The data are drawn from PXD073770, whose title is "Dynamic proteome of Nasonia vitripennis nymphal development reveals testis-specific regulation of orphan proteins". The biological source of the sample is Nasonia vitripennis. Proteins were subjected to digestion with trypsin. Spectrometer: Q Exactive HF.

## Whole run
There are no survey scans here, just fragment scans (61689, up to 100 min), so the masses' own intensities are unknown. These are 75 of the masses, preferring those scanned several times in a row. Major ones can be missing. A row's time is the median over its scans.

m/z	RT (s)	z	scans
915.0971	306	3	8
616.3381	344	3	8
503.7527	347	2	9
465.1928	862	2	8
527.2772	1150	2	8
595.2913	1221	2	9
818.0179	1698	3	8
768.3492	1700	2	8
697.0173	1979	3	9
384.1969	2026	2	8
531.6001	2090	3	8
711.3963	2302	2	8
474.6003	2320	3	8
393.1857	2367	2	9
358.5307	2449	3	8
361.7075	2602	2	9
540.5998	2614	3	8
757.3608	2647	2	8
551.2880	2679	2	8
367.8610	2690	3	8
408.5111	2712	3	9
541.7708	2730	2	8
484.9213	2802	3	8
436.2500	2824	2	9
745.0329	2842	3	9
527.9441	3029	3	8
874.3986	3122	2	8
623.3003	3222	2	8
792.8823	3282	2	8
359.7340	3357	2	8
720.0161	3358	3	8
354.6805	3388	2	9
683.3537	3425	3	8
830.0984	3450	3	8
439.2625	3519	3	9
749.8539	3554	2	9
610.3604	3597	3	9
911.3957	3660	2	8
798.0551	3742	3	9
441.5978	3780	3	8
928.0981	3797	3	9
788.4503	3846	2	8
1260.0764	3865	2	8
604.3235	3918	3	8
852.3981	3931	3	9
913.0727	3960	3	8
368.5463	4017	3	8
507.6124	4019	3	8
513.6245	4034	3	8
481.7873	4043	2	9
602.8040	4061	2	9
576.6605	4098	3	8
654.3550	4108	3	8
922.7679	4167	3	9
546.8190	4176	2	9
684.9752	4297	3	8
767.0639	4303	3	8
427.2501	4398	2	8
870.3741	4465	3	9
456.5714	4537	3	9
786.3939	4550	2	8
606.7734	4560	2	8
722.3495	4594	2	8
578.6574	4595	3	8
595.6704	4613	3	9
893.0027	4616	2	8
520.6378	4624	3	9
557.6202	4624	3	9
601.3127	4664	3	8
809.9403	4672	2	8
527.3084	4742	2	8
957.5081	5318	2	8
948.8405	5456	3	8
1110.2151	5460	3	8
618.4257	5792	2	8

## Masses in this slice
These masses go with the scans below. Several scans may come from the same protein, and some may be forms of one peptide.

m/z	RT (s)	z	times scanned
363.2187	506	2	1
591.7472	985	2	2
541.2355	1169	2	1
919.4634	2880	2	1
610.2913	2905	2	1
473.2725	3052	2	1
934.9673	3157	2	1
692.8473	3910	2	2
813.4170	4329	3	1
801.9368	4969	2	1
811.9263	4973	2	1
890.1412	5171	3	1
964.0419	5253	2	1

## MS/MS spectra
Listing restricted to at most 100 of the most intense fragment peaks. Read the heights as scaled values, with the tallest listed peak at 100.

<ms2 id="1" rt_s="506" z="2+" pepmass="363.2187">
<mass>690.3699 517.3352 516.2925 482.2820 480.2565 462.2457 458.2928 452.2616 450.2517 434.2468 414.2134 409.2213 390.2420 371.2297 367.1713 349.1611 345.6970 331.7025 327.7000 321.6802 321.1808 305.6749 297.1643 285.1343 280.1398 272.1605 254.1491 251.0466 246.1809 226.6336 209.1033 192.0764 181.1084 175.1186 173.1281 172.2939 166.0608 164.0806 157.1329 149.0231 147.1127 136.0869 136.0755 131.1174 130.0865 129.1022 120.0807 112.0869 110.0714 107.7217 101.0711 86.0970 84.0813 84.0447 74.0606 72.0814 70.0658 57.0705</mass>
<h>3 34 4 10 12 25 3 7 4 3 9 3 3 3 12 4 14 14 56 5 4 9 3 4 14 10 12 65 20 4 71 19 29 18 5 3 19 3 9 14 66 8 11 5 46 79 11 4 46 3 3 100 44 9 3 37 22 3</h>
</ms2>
Fragment ions:
147.1127	y1
246.1809	y2
517.3352	y5
327.7000	y6++
209.1033	b2
280.1398	b3
367.1713	b4
480.2565	b5
129.1022	y1-H2O
130.0865	y1-NH3
349.1611	b4-H2O
462.2457	b5-H2O
181.1084	a2
452.2616	a5
254.1491	internal ASI-H2O
272.1605	internal ASI
371.2297	internal ASIV
409.2213	internal HASI
72.0814	imm. V
84.0813	imm. K-NH3
86.0970	imm. L/I
110.0714	imm. H
Best hit: AHASIVK [99%]

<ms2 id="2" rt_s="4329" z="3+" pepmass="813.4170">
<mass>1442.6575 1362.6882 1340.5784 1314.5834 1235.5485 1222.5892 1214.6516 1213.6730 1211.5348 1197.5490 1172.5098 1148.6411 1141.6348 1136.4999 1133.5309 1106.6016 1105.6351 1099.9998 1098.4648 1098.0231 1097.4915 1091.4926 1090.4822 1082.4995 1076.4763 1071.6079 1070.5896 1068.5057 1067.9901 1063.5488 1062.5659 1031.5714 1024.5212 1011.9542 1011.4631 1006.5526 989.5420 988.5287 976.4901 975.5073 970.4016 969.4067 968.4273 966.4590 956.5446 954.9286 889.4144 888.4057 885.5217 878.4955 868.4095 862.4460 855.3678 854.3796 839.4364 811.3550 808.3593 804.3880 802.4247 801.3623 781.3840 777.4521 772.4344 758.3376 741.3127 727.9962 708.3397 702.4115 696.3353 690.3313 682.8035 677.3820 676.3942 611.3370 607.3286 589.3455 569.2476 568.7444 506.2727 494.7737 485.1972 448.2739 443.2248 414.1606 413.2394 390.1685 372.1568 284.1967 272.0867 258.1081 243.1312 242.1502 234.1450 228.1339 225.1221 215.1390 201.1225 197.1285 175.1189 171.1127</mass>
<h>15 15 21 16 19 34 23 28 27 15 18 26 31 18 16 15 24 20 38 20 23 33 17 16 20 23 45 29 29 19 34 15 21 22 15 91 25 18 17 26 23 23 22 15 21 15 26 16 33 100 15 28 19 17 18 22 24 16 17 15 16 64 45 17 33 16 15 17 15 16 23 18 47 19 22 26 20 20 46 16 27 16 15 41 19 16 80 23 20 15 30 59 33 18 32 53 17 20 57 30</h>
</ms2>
Fragment ions:
175.1189	y1
676.3942	y6
777.4521	y7
878.4955	y8
1006.5526	y9
1105.6351	y10
1024.5212	y19++
243.1312	b2
390.1685	b3
1082.4995	b20++
988.5287	y9-H2O
989.5420	y9-NH3
494.7737	y9-H2O++
225.1221	b2-H2O
372.1568	b3-H2O
1172.5098	b10-H2O
1314.5834	b12-H2O
966.4590	b18-H2O++
215.1390	a2
242.1502	internal AAV
258.1081	internal DAA
Best hit: EIM(+15.99)VDDDLKDAAVQTTSTLTVR with an M+1 precursor [90%]

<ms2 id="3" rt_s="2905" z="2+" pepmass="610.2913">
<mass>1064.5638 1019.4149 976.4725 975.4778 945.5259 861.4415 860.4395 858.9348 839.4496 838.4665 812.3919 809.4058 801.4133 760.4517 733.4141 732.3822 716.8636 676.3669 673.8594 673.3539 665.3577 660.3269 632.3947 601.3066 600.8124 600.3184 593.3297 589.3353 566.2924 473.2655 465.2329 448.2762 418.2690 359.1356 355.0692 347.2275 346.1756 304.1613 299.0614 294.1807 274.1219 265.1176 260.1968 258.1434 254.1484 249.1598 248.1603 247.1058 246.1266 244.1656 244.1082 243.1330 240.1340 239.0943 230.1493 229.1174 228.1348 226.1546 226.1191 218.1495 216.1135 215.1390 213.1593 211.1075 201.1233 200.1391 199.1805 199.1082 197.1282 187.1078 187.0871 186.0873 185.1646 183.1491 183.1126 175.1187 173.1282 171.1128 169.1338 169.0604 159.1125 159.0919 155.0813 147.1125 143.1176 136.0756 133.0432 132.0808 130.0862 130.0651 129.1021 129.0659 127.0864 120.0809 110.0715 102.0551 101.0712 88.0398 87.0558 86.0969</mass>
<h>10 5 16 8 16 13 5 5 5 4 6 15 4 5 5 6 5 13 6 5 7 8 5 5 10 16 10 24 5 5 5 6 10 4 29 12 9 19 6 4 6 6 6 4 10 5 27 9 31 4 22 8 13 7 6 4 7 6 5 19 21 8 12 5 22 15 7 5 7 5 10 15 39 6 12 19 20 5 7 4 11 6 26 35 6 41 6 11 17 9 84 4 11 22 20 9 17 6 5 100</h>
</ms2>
Fragment ions:
147.1125	y1
294.1807	y2
589.3353	y5
676.3669	y6
861.4415	y8
976.4725	y9
244.1082	b2
359.1356	b3
129.1021	y1-H2O
130.0862	y1-NH3
216.1135	a2
88.0398	imm. D
101.0712	imm. Q
120.0809	imm. F
159.0919	imm. W
Best hit: GWDGQSPPTFK [99%]

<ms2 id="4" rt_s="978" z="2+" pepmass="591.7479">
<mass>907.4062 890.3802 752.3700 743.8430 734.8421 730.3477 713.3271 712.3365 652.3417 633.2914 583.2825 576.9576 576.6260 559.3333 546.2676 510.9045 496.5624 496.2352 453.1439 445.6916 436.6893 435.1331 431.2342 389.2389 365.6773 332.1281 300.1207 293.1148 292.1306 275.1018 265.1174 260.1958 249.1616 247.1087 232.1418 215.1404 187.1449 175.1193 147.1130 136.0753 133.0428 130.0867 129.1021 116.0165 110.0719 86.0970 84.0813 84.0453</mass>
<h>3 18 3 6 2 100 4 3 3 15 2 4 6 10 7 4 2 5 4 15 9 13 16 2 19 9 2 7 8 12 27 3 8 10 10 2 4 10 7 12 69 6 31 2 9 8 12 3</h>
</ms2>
Fragment ions:
175.1193	y1
232.1418	y2
431.2342	y4
546.2676	y5
633.2914	y6
730.3477	y7
365.6773	y7++
890.3802	y8
445.6916	y8++
293.1148	b2
453.1439	b3
712.3365	y7-H2O
713.3271	y7-NH3
436.6893	y8-H2O++
275.1018	b2-H2O
435.1331	b3-H2O
265.1174	a2
300.1207	internal PSD
84.0453	imm. E-H2O
133.0428	imm. C(cam)
136.0753	imm. Y
Best hit: EYC(+57.02)PSDAQGR [99%]

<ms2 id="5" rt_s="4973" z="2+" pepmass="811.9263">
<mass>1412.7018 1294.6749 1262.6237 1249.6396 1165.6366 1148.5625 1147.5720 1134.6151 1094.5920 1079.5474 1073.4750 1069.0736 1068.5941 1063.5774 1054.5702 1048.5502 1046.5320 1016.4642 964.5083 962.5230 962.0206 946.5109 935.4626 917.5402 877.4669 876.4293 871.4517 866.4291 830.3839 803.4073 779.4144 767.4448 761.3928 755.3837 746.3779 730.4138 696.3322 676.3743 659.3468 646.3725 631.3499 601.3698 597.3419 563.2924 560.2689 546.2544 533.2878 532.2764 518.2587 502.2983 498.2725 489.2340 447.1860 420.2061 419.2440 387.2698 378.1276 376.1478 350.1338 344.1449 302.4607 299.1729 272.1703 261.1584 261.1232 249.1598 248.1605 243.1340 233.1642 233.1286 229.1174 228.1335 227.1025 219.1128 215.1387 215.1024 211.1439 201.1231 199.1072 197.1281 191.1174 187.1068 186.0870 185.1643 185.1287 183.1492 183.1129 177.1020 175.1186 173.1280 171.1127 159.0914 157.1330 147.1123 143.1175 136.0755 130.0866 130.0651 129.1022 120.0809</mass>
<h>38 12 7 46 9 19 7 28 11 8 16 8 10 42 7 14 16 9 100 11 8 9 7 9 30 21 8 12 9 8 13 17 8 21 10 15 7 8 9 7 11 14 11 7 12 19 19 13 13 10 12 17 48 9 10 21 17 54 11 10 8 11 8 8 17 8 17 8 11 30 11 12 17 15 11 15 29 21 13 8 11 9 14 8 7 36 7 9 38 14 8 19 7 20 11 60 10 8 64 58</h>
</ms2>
Fragment ions:
175.1186	y1
387.2698	y3
502.2983	y4
601.3698	y5
730.4138	y6
877.4669	y7
964.5083	y8
1063.5774	y9
1134.6151	y10
1249.6396	y11
1412.7018	y12
755.3837	y13++
211.1439	b2
489.2340	b4
560.2689	b5
659.3468	b6
746.3779	b7
183.1492	a2
532.2764	a5
803.4073	precursor-NH3++
344.1449	internal EVD
350.1338	internal YDA
376.1478	internal PYD
447.1860	internal PYDA
546.2544	internal PYDAV
120.0809	imm. F
136.0755	imm. Y
Best hit: LPYDAVSFEVDLVR [99%]
Likely also present: VDAC(+57.02)DRLWGVDTGIDDILGDTK (3+, m/z 812.06): y1 147.1123, b2 215.1024, y2 248.1605, y4 420.2061, y6 646.3725, b7 830.3839, y8 876.4293, b8 1016.4642, y10 1046.5320

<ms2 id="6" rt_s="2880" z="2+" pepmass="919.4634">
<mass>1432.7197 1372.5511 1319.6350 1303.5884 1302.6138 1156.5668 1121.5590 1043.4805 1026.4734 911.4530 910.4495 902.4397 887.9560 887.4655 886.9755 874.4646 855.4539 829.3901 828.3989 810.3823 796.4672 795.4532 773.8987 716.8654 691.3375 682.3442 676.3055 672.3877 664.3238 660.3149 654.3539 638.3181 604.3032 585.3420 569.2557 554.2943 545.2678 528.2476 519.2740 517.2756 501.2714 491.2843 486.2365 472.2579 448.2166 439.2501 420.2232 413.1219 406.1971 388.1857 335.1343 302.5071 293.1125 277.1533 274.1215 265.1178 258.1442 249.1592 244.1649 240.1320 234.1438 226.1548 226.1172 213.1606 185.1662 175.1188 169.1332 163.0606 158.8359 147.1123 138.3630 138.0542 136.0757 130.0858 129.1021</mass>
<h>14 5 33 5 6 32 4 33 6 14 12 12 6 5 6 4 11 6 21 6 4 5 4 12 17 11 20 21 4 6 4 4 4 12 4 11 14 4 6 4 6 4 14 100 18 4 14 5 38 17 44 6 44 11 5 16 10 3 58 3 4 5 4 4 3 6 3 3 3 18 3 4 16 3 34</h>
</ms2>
Fragment ions:
147.1123	y1
517.2756	y4
604.3032	y5
691.3375	y6
828.3989	y7
1043.4805	y9
1156.5668	y10
1319.6350	y11
660.3149	y11++
1432.7197	y12
716.8654	y12++
293.1125	b2
406.1971	b3
519.2740	b4
682.3442	b5
129.1021	y1-H2O
130.0858	y1-NH3
258.1442	y2-NH3
810.3823	y7-H2O
1026.4734	y9-NH3
1302.6138	y11-NH3
388.1857	b3-H2O
501.2714	b4-H2O
664.3238	b5-H2O
265.1178	a2
491.2843	a4
654.3539	a5
910.4495	precursor-H2O++
249.1592	internal YL-CO
277.1533	internal YL
136.0757	imm. Y
Best hit: EYLLYLSQHSSNQQK [90%]

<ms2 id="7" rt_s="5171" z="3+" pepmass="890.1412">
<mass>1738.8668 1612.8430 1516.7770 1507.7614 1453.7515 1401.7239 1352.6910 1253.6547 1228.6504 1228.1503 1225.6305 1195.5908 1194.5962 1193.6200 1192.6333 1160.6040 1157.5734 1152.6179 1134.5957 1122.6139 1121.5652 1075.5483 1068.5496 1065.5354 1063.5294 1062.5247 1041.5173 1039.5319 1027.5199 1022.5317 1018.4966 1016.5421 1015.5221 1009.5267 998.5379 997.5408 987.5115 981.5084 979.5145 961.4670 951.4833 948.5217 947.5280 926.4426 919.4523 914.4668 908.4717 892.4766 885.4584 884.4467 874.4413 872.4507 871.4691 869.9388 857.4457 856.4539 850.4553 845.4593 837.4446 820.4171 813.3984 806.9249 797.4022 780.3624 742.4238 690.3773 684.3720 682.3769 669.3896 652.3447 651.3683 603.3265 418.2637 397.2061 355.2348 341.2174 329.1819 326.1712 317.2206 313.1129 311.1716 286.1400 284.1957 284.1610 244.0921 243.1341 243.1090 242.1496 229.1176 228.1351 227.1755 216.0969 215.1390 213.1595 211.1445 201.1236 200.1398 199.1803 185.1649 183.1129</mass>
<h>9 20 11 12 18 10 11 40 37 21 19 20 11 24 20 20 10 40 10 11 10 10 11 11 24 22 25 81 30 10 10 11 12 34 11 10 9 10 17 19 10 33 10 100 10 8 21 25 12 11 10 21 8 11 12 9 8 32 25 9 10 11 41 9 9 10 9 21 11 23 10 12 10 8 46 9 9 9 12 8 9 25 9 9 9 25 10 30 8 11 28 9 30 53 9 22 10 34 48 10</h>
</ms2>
Fragment ions:
317.2206	y3
418.2637	y4
682.3769	y6
797.4022	y7
926.4426	y8
1039.5319	y9
1253.6547	y11
227.1755	b2
355.2348	b3
669.3896	b7
1152.6179	b11
201.1236	y4-NH3++
780.3624	y7-NH3
1134.5957	y10-H2O
813.3984	y14-H2O++
199.1803	a2
216.0969	internal GSA
329.1819	internal GSAI
341.2174	internal LQV
Best hit: ILQVGSAIQNQDFTLIEDYTTGLK with an M+1 precursor [75%]; or ILQVGSAIQN(+0.98)QDFTLIEDYTTGLK [5%]; or none of these [20%]

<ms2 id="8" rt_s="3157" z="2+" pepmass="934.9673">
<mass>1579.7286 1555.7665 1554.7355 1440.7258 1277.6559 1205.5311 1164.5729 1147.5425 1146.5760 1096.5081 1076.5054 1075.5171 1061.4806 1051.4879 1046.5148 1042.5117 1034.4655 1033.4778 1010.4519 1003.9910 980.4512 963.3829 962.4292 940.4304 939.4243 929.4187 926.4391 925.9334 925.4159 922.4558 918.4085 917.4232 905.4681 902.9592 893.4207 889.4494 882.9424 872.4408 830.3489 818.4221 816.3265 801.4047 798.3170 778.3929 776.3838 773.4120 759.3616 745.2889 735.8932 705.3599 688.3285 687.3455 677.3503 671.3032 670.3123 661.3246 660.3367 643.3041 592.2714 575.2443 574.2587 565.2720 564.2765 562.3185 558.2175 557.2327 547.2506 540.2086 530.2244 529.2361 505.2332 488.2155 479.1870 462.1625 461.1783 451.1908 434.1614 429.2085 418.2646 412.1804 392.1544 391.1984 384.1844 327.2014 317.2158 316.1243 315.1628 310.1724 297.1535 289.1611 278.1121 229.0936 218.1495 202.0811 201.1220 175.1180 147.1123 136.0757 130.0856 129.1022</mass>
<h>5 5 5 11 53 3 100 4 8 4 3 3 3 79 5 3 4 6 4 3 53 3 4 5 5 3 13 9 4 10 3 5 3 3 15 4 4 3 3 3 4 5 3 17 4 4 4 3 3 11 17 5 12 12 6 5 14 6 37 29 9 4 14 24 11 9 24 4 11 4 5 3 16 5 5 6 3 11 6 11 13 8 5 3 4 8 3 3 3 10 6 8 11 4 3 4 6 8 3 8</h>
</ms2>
Fragment ions:
147.1123	y1
218.1495	y2
317.2158	y3
418.2646	y4
562.3185	y6
677.3503	y7
778.3929	y8
893.4207	y9
980.4512	y10
1051.4879	y11
1164.5729	y12
1277.6559	y13
1440.7258	y14
201.1220	b2
315.1628	b3
429.2085	b4
592.2714	b5
705.3599	b6
129.1022	y1-H2O
130.0856	y1-NH3
1033.4778	y11-H2O
1034.4655	y11-NH3
1147.5425	y12-NH3
297.1535	b3-H2O
412.1804	b4-NH3
574.2587	b5-H2O
575.2443	b5-NH3
687.3455	b6-H2O
688.3285	b6-NH3
801.4047	b7-NH3
872.4408	b8-NH3
564.2765	a5
202.0811	internal SN
229.0936	internal NN
278.1121	internal NY
316.1243	internal SNN
391.1984	internal NYI
392.1544	internal NNY
479.1870	internal SNNY
136.0757	imm. Y
Best hit: LSNNYILASDTDGSTVAK [99%]

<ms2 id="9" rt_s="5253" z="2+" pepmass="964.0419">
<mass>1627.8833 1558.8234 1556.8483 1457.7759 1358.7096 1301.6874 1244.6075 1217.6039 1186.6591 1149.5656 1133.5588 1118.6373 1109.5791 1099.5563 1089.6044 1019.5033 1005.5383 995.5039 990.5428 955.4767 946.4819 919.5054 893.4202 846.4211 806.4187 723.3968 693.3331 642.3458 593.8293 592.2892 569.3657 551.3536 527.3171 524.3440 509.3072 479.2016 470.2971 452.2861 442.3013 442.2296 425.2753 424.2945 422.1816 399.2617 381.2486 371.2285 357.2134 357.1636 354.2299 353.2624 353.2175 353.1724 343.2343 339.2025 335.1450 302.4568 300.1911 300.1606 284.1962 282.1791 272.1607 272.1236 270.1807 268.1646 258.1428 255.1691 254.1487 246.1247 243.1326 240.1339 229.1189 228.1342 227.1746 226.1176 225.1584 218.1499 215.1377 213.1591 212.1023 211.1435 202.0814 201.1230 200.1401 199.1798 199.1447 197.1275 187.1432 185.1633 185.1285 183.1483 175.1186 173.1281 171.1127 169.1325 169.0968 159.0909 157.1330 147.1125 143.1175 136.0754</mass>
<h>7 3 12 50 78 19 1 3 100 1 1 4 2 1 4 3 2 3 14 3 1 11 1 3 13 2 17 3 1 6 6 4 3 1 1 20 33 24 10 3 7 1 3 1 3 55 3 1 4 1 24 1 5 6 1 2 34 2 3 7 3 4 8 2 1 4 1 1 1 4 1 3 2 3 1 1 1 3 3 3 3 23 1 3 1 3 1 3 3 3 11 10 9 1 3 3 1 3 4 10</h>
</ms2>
Fragment ions:
175.1186	y1
422.1816	y3
479.2016	y4
592.2892	y5
693.3331	y6
806.4187	y7
919.5054	y8
990.5428	y9
1089.6044	y10
1186.6591	y11
593.8293	y11++
1301.6874	y12
1358.7096	y13
1457.7759	y14
1556.8483	y15
1627.8833	y16
201.1230	b2
300.1911	b3
371.2285	b4
470.2971	b5
569.3657	b6
642.3458	y12-H2O++
282.1791	b3-H2O
353.2175	b4-H2O
452.2861	b5-H2O
551.3536	b6-H2O
723.3968	b8-H2O
173.1281	a2
343.2343	a4
442.3013	a5
143.1175	internal VA-CO
157.1330	internal AL-CO
169.1325	internal PV-CO
171.1127	internal VA
185.1285	internal AL
185.1633	internal LV-CO
187.1432	internal LT-CO
197.1275	internal PV
199.1447	internal VV
199.1798	internal LL-CO
213.1591	internal LV
215.1377	internal LT
227.1746	internal LL
240.1339	internal IGS-H2O
254.1487	internal TIG-H2O
258.1428	internal IGS
268.1646	internal PVA
270.1807	internal VAV
272.1236	internal VGD
272.1607	internal TIG
284.1962	internal LVA
381.2486	internal PVAL
399.2617	internal ALLT
Best hit: SLVAVVGDPVALLTIGSC(+57.02)R [99%]

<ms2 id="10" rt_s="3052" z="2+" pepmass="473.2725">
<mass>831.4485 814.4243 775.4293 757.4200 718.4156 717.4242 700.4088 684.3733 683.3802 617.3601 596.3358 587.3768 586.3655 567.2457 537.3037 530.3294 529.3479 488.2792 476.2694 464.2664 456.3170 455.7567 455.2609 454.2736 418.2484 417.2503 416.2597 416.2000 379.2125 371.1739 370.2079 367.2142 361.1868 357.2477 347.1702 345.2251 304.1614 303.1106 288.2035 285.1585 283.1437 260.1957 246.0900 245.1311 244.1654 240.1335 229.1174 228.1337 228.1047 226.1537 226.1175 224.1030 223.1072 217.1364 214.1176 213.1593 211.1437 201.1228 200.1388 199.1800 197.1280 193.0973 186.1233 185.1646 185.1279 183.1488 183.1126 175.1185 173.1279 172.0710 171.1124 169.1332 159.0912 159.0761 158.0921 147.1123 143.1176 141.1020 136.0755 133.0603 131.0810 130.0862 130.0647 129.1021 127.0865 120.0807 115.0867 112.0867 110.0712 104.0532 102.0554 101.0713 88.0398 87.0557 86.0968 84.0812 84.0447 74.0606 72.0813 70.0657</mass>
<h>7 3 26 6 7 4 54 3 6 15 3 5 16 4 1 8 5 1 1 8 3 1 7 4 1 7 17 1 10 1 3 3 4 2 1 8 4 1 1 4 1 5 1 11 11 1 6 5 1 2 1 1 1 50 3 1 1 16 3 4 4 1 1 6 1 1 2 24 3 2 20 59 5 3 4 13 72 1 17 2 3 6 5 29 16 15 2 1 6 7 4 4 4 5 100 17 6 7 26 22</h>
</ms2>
Fragment ions:
175.1185	y1
304.1614	y2
530.3294	y4
617.3601	y5
775.4293	y7
171.1124	b2
228.1337	b3
158.0921	y1-NH3
757.4200	y7-H2O
379.2125	y7-H2O++
143.1176	a2
200.1388	a3
464.2664	precursor-H2O++
131.0810	internal GT-CO
159.0761	internal GT
173.1279	internal SL-CO
183.1126	internal SL-H2O
201.1228	internal SL
74.0606	imm. T
84.0447	imm. E-H2O
86.0968	imm. L/I
102.0554	imm. E
112.0867	imm. R-NH3
Best hit: GLGTSLLER [95%]
Likely also present: LMNGLAGIR (2+, m/z 472.77): b2 245.1311, y2 288.2035, y3 345.2251, y4 416.2597, y5 529.3479, y6 586.3655, y7 700.4088, y8 831.4485

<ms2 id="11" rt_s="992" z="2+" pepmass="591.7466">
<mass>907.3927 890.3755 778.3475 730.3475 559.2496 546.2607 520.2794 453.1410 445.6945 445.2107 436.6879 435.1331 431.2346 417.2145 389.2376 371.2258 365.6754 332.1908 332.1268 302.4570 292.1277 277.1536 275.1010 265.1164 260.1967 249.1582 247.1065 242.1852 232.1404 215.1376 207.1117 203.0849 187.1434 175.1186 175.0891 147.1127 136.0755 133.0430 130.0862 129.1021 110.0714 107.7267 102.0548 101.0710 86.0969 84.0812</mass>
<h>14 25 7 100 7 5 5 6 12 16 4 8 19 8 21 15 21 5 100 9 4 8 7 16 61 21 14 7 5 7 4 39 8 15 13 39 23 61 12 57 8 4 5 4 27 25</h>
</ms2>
The same precursor as scan 4 and at about the same time. The peaks in common include scan 4's y1, y2, y4, y5, y7, y7++, y8 and y8++.
Fragment ions:
175.1186	y1
232.1404	y2
431.2346	y4
546.2607	y5
730.3475	y7
365.6754	y7++
890.3755	y8
445.6945	y8++
453.1410	b3
436.6879	y8-H2O++
275.1010	b2-H2O
435.1331	b3-H2O
102.0548	a1
265.1164	a2
101.0710	imm. Q
133.0430	imm. C(cam)
136.0755	imm. Y
Best hit: EYC(+57.02)PSDAQGR [99%]

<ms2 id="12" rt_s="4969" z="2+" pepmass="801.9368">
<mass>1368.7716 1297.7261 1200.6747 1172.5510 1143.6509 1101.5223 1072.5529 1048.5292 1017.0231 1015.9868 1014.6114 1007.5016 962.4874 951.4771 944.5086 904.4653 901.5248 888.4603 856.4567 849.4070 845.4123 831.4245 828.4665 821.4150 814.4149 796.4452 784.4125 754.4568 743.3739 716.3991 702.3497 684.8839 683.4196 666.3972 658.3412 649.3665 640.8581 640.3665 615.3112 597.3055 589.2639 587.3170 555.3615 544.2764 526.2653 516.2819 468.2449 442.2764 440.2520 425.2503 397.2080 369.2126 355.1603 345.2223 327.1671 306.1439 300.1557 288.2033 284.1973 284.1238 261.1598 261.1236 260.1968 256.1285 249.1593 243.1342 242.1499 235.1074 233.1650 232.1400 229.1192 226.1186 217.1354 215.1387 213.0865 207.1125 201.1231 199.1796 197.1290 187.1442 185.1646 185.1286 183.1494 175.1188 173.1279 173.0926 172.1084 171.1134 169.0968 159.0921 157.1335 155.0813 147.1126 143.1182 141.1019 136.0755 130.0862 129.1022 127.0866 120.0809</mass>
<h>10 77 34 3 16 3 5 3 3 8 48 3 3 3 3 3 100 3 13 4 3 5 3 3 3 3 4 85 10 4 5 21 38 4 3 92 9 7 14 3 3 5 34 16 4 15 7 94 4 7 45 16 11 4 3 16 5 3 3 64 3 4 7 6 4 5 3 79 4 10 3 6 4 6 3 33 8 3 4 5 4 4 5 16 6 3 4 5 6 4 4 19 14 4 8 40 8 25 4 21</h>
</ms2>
Fragment ions:
175.1188	y1
232.1400	y2
345.2223	y3
442.2764	y4
555.3615	y5
683.4196	y6
754.4568	y7
901.5248	y8
1014.6114	y9
1143.6509	y10
1200.6747	y11
1297.7261	y12
649.3665	y12++
1368.7716	y13
684.8839	y13++
235.1074	b2
306.1439	b3
589.2639	b6
702.3497	b7
849.4070	b8
425.2503	y4-NH3
666.3972	y6-NH3
640.3665	y12-H2O++
640.8581	y12-NH3++
207.1125	a2
821.4150	a8
127.0866	internal PG-CO
141.1019	internal AP-CO
143.1182	internal LG-CO
155.0813	internal PG
169.0968	internal AP
171.1134	internal LG
215.1387	internal EL-CO
226.1186	internal APG
233.1650	internal LF-CO
242.1499	internal QL
243.1342	internal EL
261.1598	internal LF
284.1238	internal PGE
300.1557	internal GEL
355.1603	internal APGE
397.2080	internal PGEL
544.2764	internal PGELF
615.3112	internal PGELFA
120.0809	imm. F
136.0755	imm. Y
Best hit: YAAPGELFAQLPLGR [99%]

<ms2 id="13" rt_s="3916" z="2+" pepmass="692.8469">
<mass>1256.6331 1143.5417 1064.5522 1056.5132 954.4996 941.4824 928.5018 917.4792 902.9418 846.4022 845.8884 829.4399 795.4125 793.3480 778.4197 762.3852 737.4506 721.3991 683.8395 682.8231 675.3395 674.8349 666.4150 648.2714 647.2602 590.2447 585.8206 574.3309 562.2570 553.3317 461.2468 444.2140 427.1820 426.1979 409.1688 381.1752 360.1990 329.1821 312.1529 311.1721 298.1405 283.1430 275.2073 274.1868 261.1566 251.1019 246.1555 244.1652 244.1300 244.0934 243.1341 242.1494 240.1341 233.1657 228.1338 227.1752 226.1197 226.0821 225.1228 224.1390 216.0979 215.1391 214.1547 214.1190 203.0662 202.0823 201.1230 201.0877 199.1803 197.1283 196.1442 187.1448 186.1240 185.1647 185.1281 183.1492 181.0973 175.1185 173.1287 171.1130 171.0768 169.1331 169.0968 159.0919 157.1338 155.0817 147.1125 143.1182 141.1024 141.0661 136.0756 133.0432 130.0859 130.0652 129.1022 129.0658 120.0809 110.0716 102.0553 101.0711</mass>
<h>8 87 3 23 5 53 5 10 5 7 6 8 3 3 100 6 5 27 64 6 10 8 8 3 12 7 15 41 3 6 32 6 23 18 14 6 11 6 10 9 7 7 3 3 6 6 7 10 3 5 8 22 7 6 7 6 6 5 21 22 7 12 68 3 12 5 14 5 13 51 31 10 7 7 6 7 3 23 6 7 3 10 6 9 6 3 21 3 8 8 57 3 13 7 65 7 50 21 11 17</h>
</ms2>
Fragment ions:
175.1185	y1
246.1555	y2
360.1990	y3
461.2468	y4
574.3309	y5
721.3991	y6
778.4197	y7
941.4824	y8
1056.5132	y9
1143.5417	y10
1256.6331	y11
242.1494	b2
329.1821	b3
444.2140	b4
224.1390	b2-H2O
225.1228	b2-NH3
311.1721	b3-H2O
312.1529	b3-NH3
426.1979	b4-H2O
427.1820	b4-NH3
590.2447	b5-NH3
647.2602	b6-NH3
793.3480	b7-H2O
101.0711	a1
214.1547	a2
683.8395	precursor-H2O++
173.1287	internal LS-CO
187.1448	internal LT-CO
197.1283	internal LT-H2O
201.1230	internal LS
203.0662	internal SD
215.1391	internal LT
216.0979	internal TN
120.0809	imm. F
136.0756	imm. Y
Best hit: QLSDYGFLTNAR [99%]

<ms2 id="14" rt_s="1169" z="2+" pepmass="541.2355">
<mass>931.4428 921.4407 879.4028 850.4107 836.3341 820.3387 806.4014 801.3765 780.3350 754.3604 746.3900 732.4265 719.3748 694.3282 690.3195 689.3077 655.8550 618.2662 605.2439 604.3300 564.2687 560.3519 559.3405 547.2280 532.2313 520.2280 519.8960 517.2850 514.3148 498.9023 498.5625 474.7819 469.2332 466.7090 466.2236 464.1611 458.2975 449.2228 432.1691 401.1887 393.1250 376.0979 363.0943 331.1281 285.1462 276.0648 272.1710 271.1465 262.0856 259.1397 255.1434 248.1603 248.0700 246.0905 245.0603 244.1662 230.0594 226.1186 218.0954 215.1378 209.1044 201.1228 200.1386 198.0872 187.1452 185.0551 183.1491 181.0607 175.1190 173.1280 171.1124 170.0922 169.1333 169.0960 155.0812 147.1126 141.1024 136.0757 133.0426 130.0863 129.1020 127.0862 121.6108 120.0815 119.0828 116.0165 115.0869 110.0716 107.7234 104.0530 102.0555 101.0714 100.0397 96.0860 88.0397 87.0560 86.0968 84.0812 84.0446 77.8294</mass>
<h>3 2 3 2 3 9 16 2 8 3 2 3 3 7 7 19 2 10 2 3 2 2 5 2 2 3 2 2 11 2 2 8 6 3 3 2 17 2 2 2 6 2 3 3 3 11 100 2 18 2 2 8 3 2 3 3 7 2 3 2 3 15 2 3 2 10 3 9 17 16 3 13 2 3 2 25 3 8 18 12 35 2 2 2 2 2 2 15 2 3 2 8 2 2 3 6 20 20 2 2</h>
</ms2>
Fragment ions:
147.1126	y1
248.1603	y2
458.2975	y4
559.3405	y5
719.3748	y6
806.4014	y7
921.4407	y8
276.0648	b2
363.0943	b3
129.1020	y1-H2O
130.0863	y1-NH3
133.0426	a1
248.0700	a2
532.2313	precursor-H2O++
84.0812	imm. K-NH3
86.0968	imm. L/I
88.0397	imm. D
Best hit: C(+57.02)DSC(+57.02)TPLTK [99%]
Likely also present: NM(+15.99)MAAC(+57.02)DPR (2+, m/z 541.21): y1 175.1190, b2 262.0856, y2 272.1710, b3 393.1250, b4 464.1611, y4 547.2280, y5 618.2662, y6 689.3077, y7 820.3387

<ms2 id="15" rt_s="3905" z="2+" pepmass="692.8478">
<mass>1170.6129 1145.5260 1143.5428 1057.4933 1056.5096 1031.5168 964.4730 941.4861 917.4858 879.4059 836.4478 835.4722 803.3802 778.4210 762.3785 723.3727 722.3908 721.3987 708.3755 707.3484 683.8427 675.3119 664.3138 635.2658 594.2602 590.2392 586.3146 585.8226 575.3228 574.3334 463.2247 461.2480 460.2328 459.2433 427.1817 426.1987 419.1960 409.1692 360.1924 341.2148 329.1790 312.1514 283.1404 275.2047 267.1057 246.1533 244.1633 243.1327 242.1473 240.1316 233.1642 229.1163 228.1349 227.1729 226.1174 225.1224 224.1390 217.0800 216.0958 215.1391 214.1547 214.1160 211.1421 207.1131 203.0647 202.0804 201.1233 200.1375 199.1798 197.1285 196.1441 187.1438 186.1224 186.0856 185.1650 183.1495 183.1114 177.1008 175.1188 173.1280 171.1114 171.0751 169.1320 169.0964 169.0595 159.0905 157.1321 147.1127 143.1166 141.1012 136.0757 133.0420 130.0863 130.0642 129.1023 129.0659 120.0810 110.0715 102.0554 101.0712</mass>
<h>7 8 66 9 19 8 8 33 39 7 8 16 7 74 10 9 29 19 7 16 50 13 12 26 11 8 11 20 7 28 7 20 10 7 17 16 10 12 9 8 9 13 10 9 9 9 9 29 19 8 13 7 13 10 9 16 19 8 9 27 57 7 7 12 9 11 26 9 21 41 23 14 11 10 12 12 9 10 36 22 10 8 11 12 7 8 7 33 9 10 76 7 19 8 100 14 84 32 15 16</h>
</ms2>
Same precursor as scan 13 and at about the same time. The peaks in common include scan 13's y3, y4, y5, y6, y7, y8, y9 and y10.
Fragment ions:
175.1188	y1
246.1533	y2
360.1924	y3
461.2480	y4
574.3334	y5
721.3987	y6
778.4210	y7
941.4861	y8
1056.5096	y9
1143.5428	y10
242.1473	b2
329.1790	b3
224.1390	b2-H2O
225.1224	b2-NH3
312.1514	b3-NH3
426.1987	b4-H2O
427.1817	b4-NH3
590.2392	b5-NH3
101.0712	a1
214.1547	a2
683.8427	precursor-H2O++
120.0810	imm. F
136.0757	imm. Y
Best hit: QLSDYGFLTNAR [99%]

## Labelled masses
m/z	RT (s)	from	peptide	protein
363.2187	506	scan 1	AHASIVK	RNA helicase (A0A7M7GCF6)
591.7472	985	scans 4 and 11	EYC(+57.02)PSDAQGR	RNA helicase (A0A7M7GCF6)
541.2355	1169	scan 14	C(+57.02)DSC(+57.02)TPLTK	Dihydropyrimidine dehydrogenase [NADP(+)] (A0A7M7G545)
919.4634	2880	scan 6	EYLLYLSQHSSNQQK	RNA helicase (A0A7M7GCF6)
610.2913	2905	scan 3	GWDGQSPPTFK	Dihydropyrimidine dehydrogenase [NADP(+)] (A0A7M7G545)
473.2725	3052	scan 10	GLGTSLLER	RNA helicase (A0A7M7GCF6)
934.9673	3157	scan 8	LSNNYILASDTDGSTVAK	RNA helicase (A0A7M7GCF6)
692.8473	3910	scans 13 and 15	QLSDYGFLTNAR	RNA helicase (A0A7M7GCF6)
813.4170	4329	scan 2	EIM(+15.99)VDDDLKDAAVQTTSTLTVR with an M+1 precursor	RNA helicase (A0A7M7GCF6)
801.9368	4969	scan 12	YAAPGELFAQLPLGR	RNA helicase (A0A7M7GCF6)
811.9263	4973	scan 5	LPYDAVSFEVDLVR	Dihydropyrimidine dehydrogenase [NADP(+)] (A0A7M7G545)
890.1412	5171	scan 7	ILQVGSAIQNQDFTLIEDYTTGLK with an M+1 precursor (uncertain)	Dihydropyrimidine dehydrogenase [NADP(+)] (A0A7M7G545)
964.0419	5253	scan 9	SLVAVVGDPVALLTIGSC(+57.02)R	RNA helicase (A0A7M7GCF6)

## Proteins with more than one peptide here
- Scans 1, 2, 4, 6, 8, 9, 10, 11, 12, 13 and 15: 9 peptides of RNA helicase (100680149, A0A7M7GCF6). These scans cover residues 35-56, 182-196, 276-308, 543-552, 635-643, 664-670, 806-817 and 828-846 of its 927 residues.
- Scans 3, 5, 7 and 14: 4 peptides of Dihydropyrimidine dehydrogenase [NADP(+)] (100121034, A0A7M7G545). These scans cover residues 53-61, 235-248, 812-835 and 848-858 of its 1025 residues.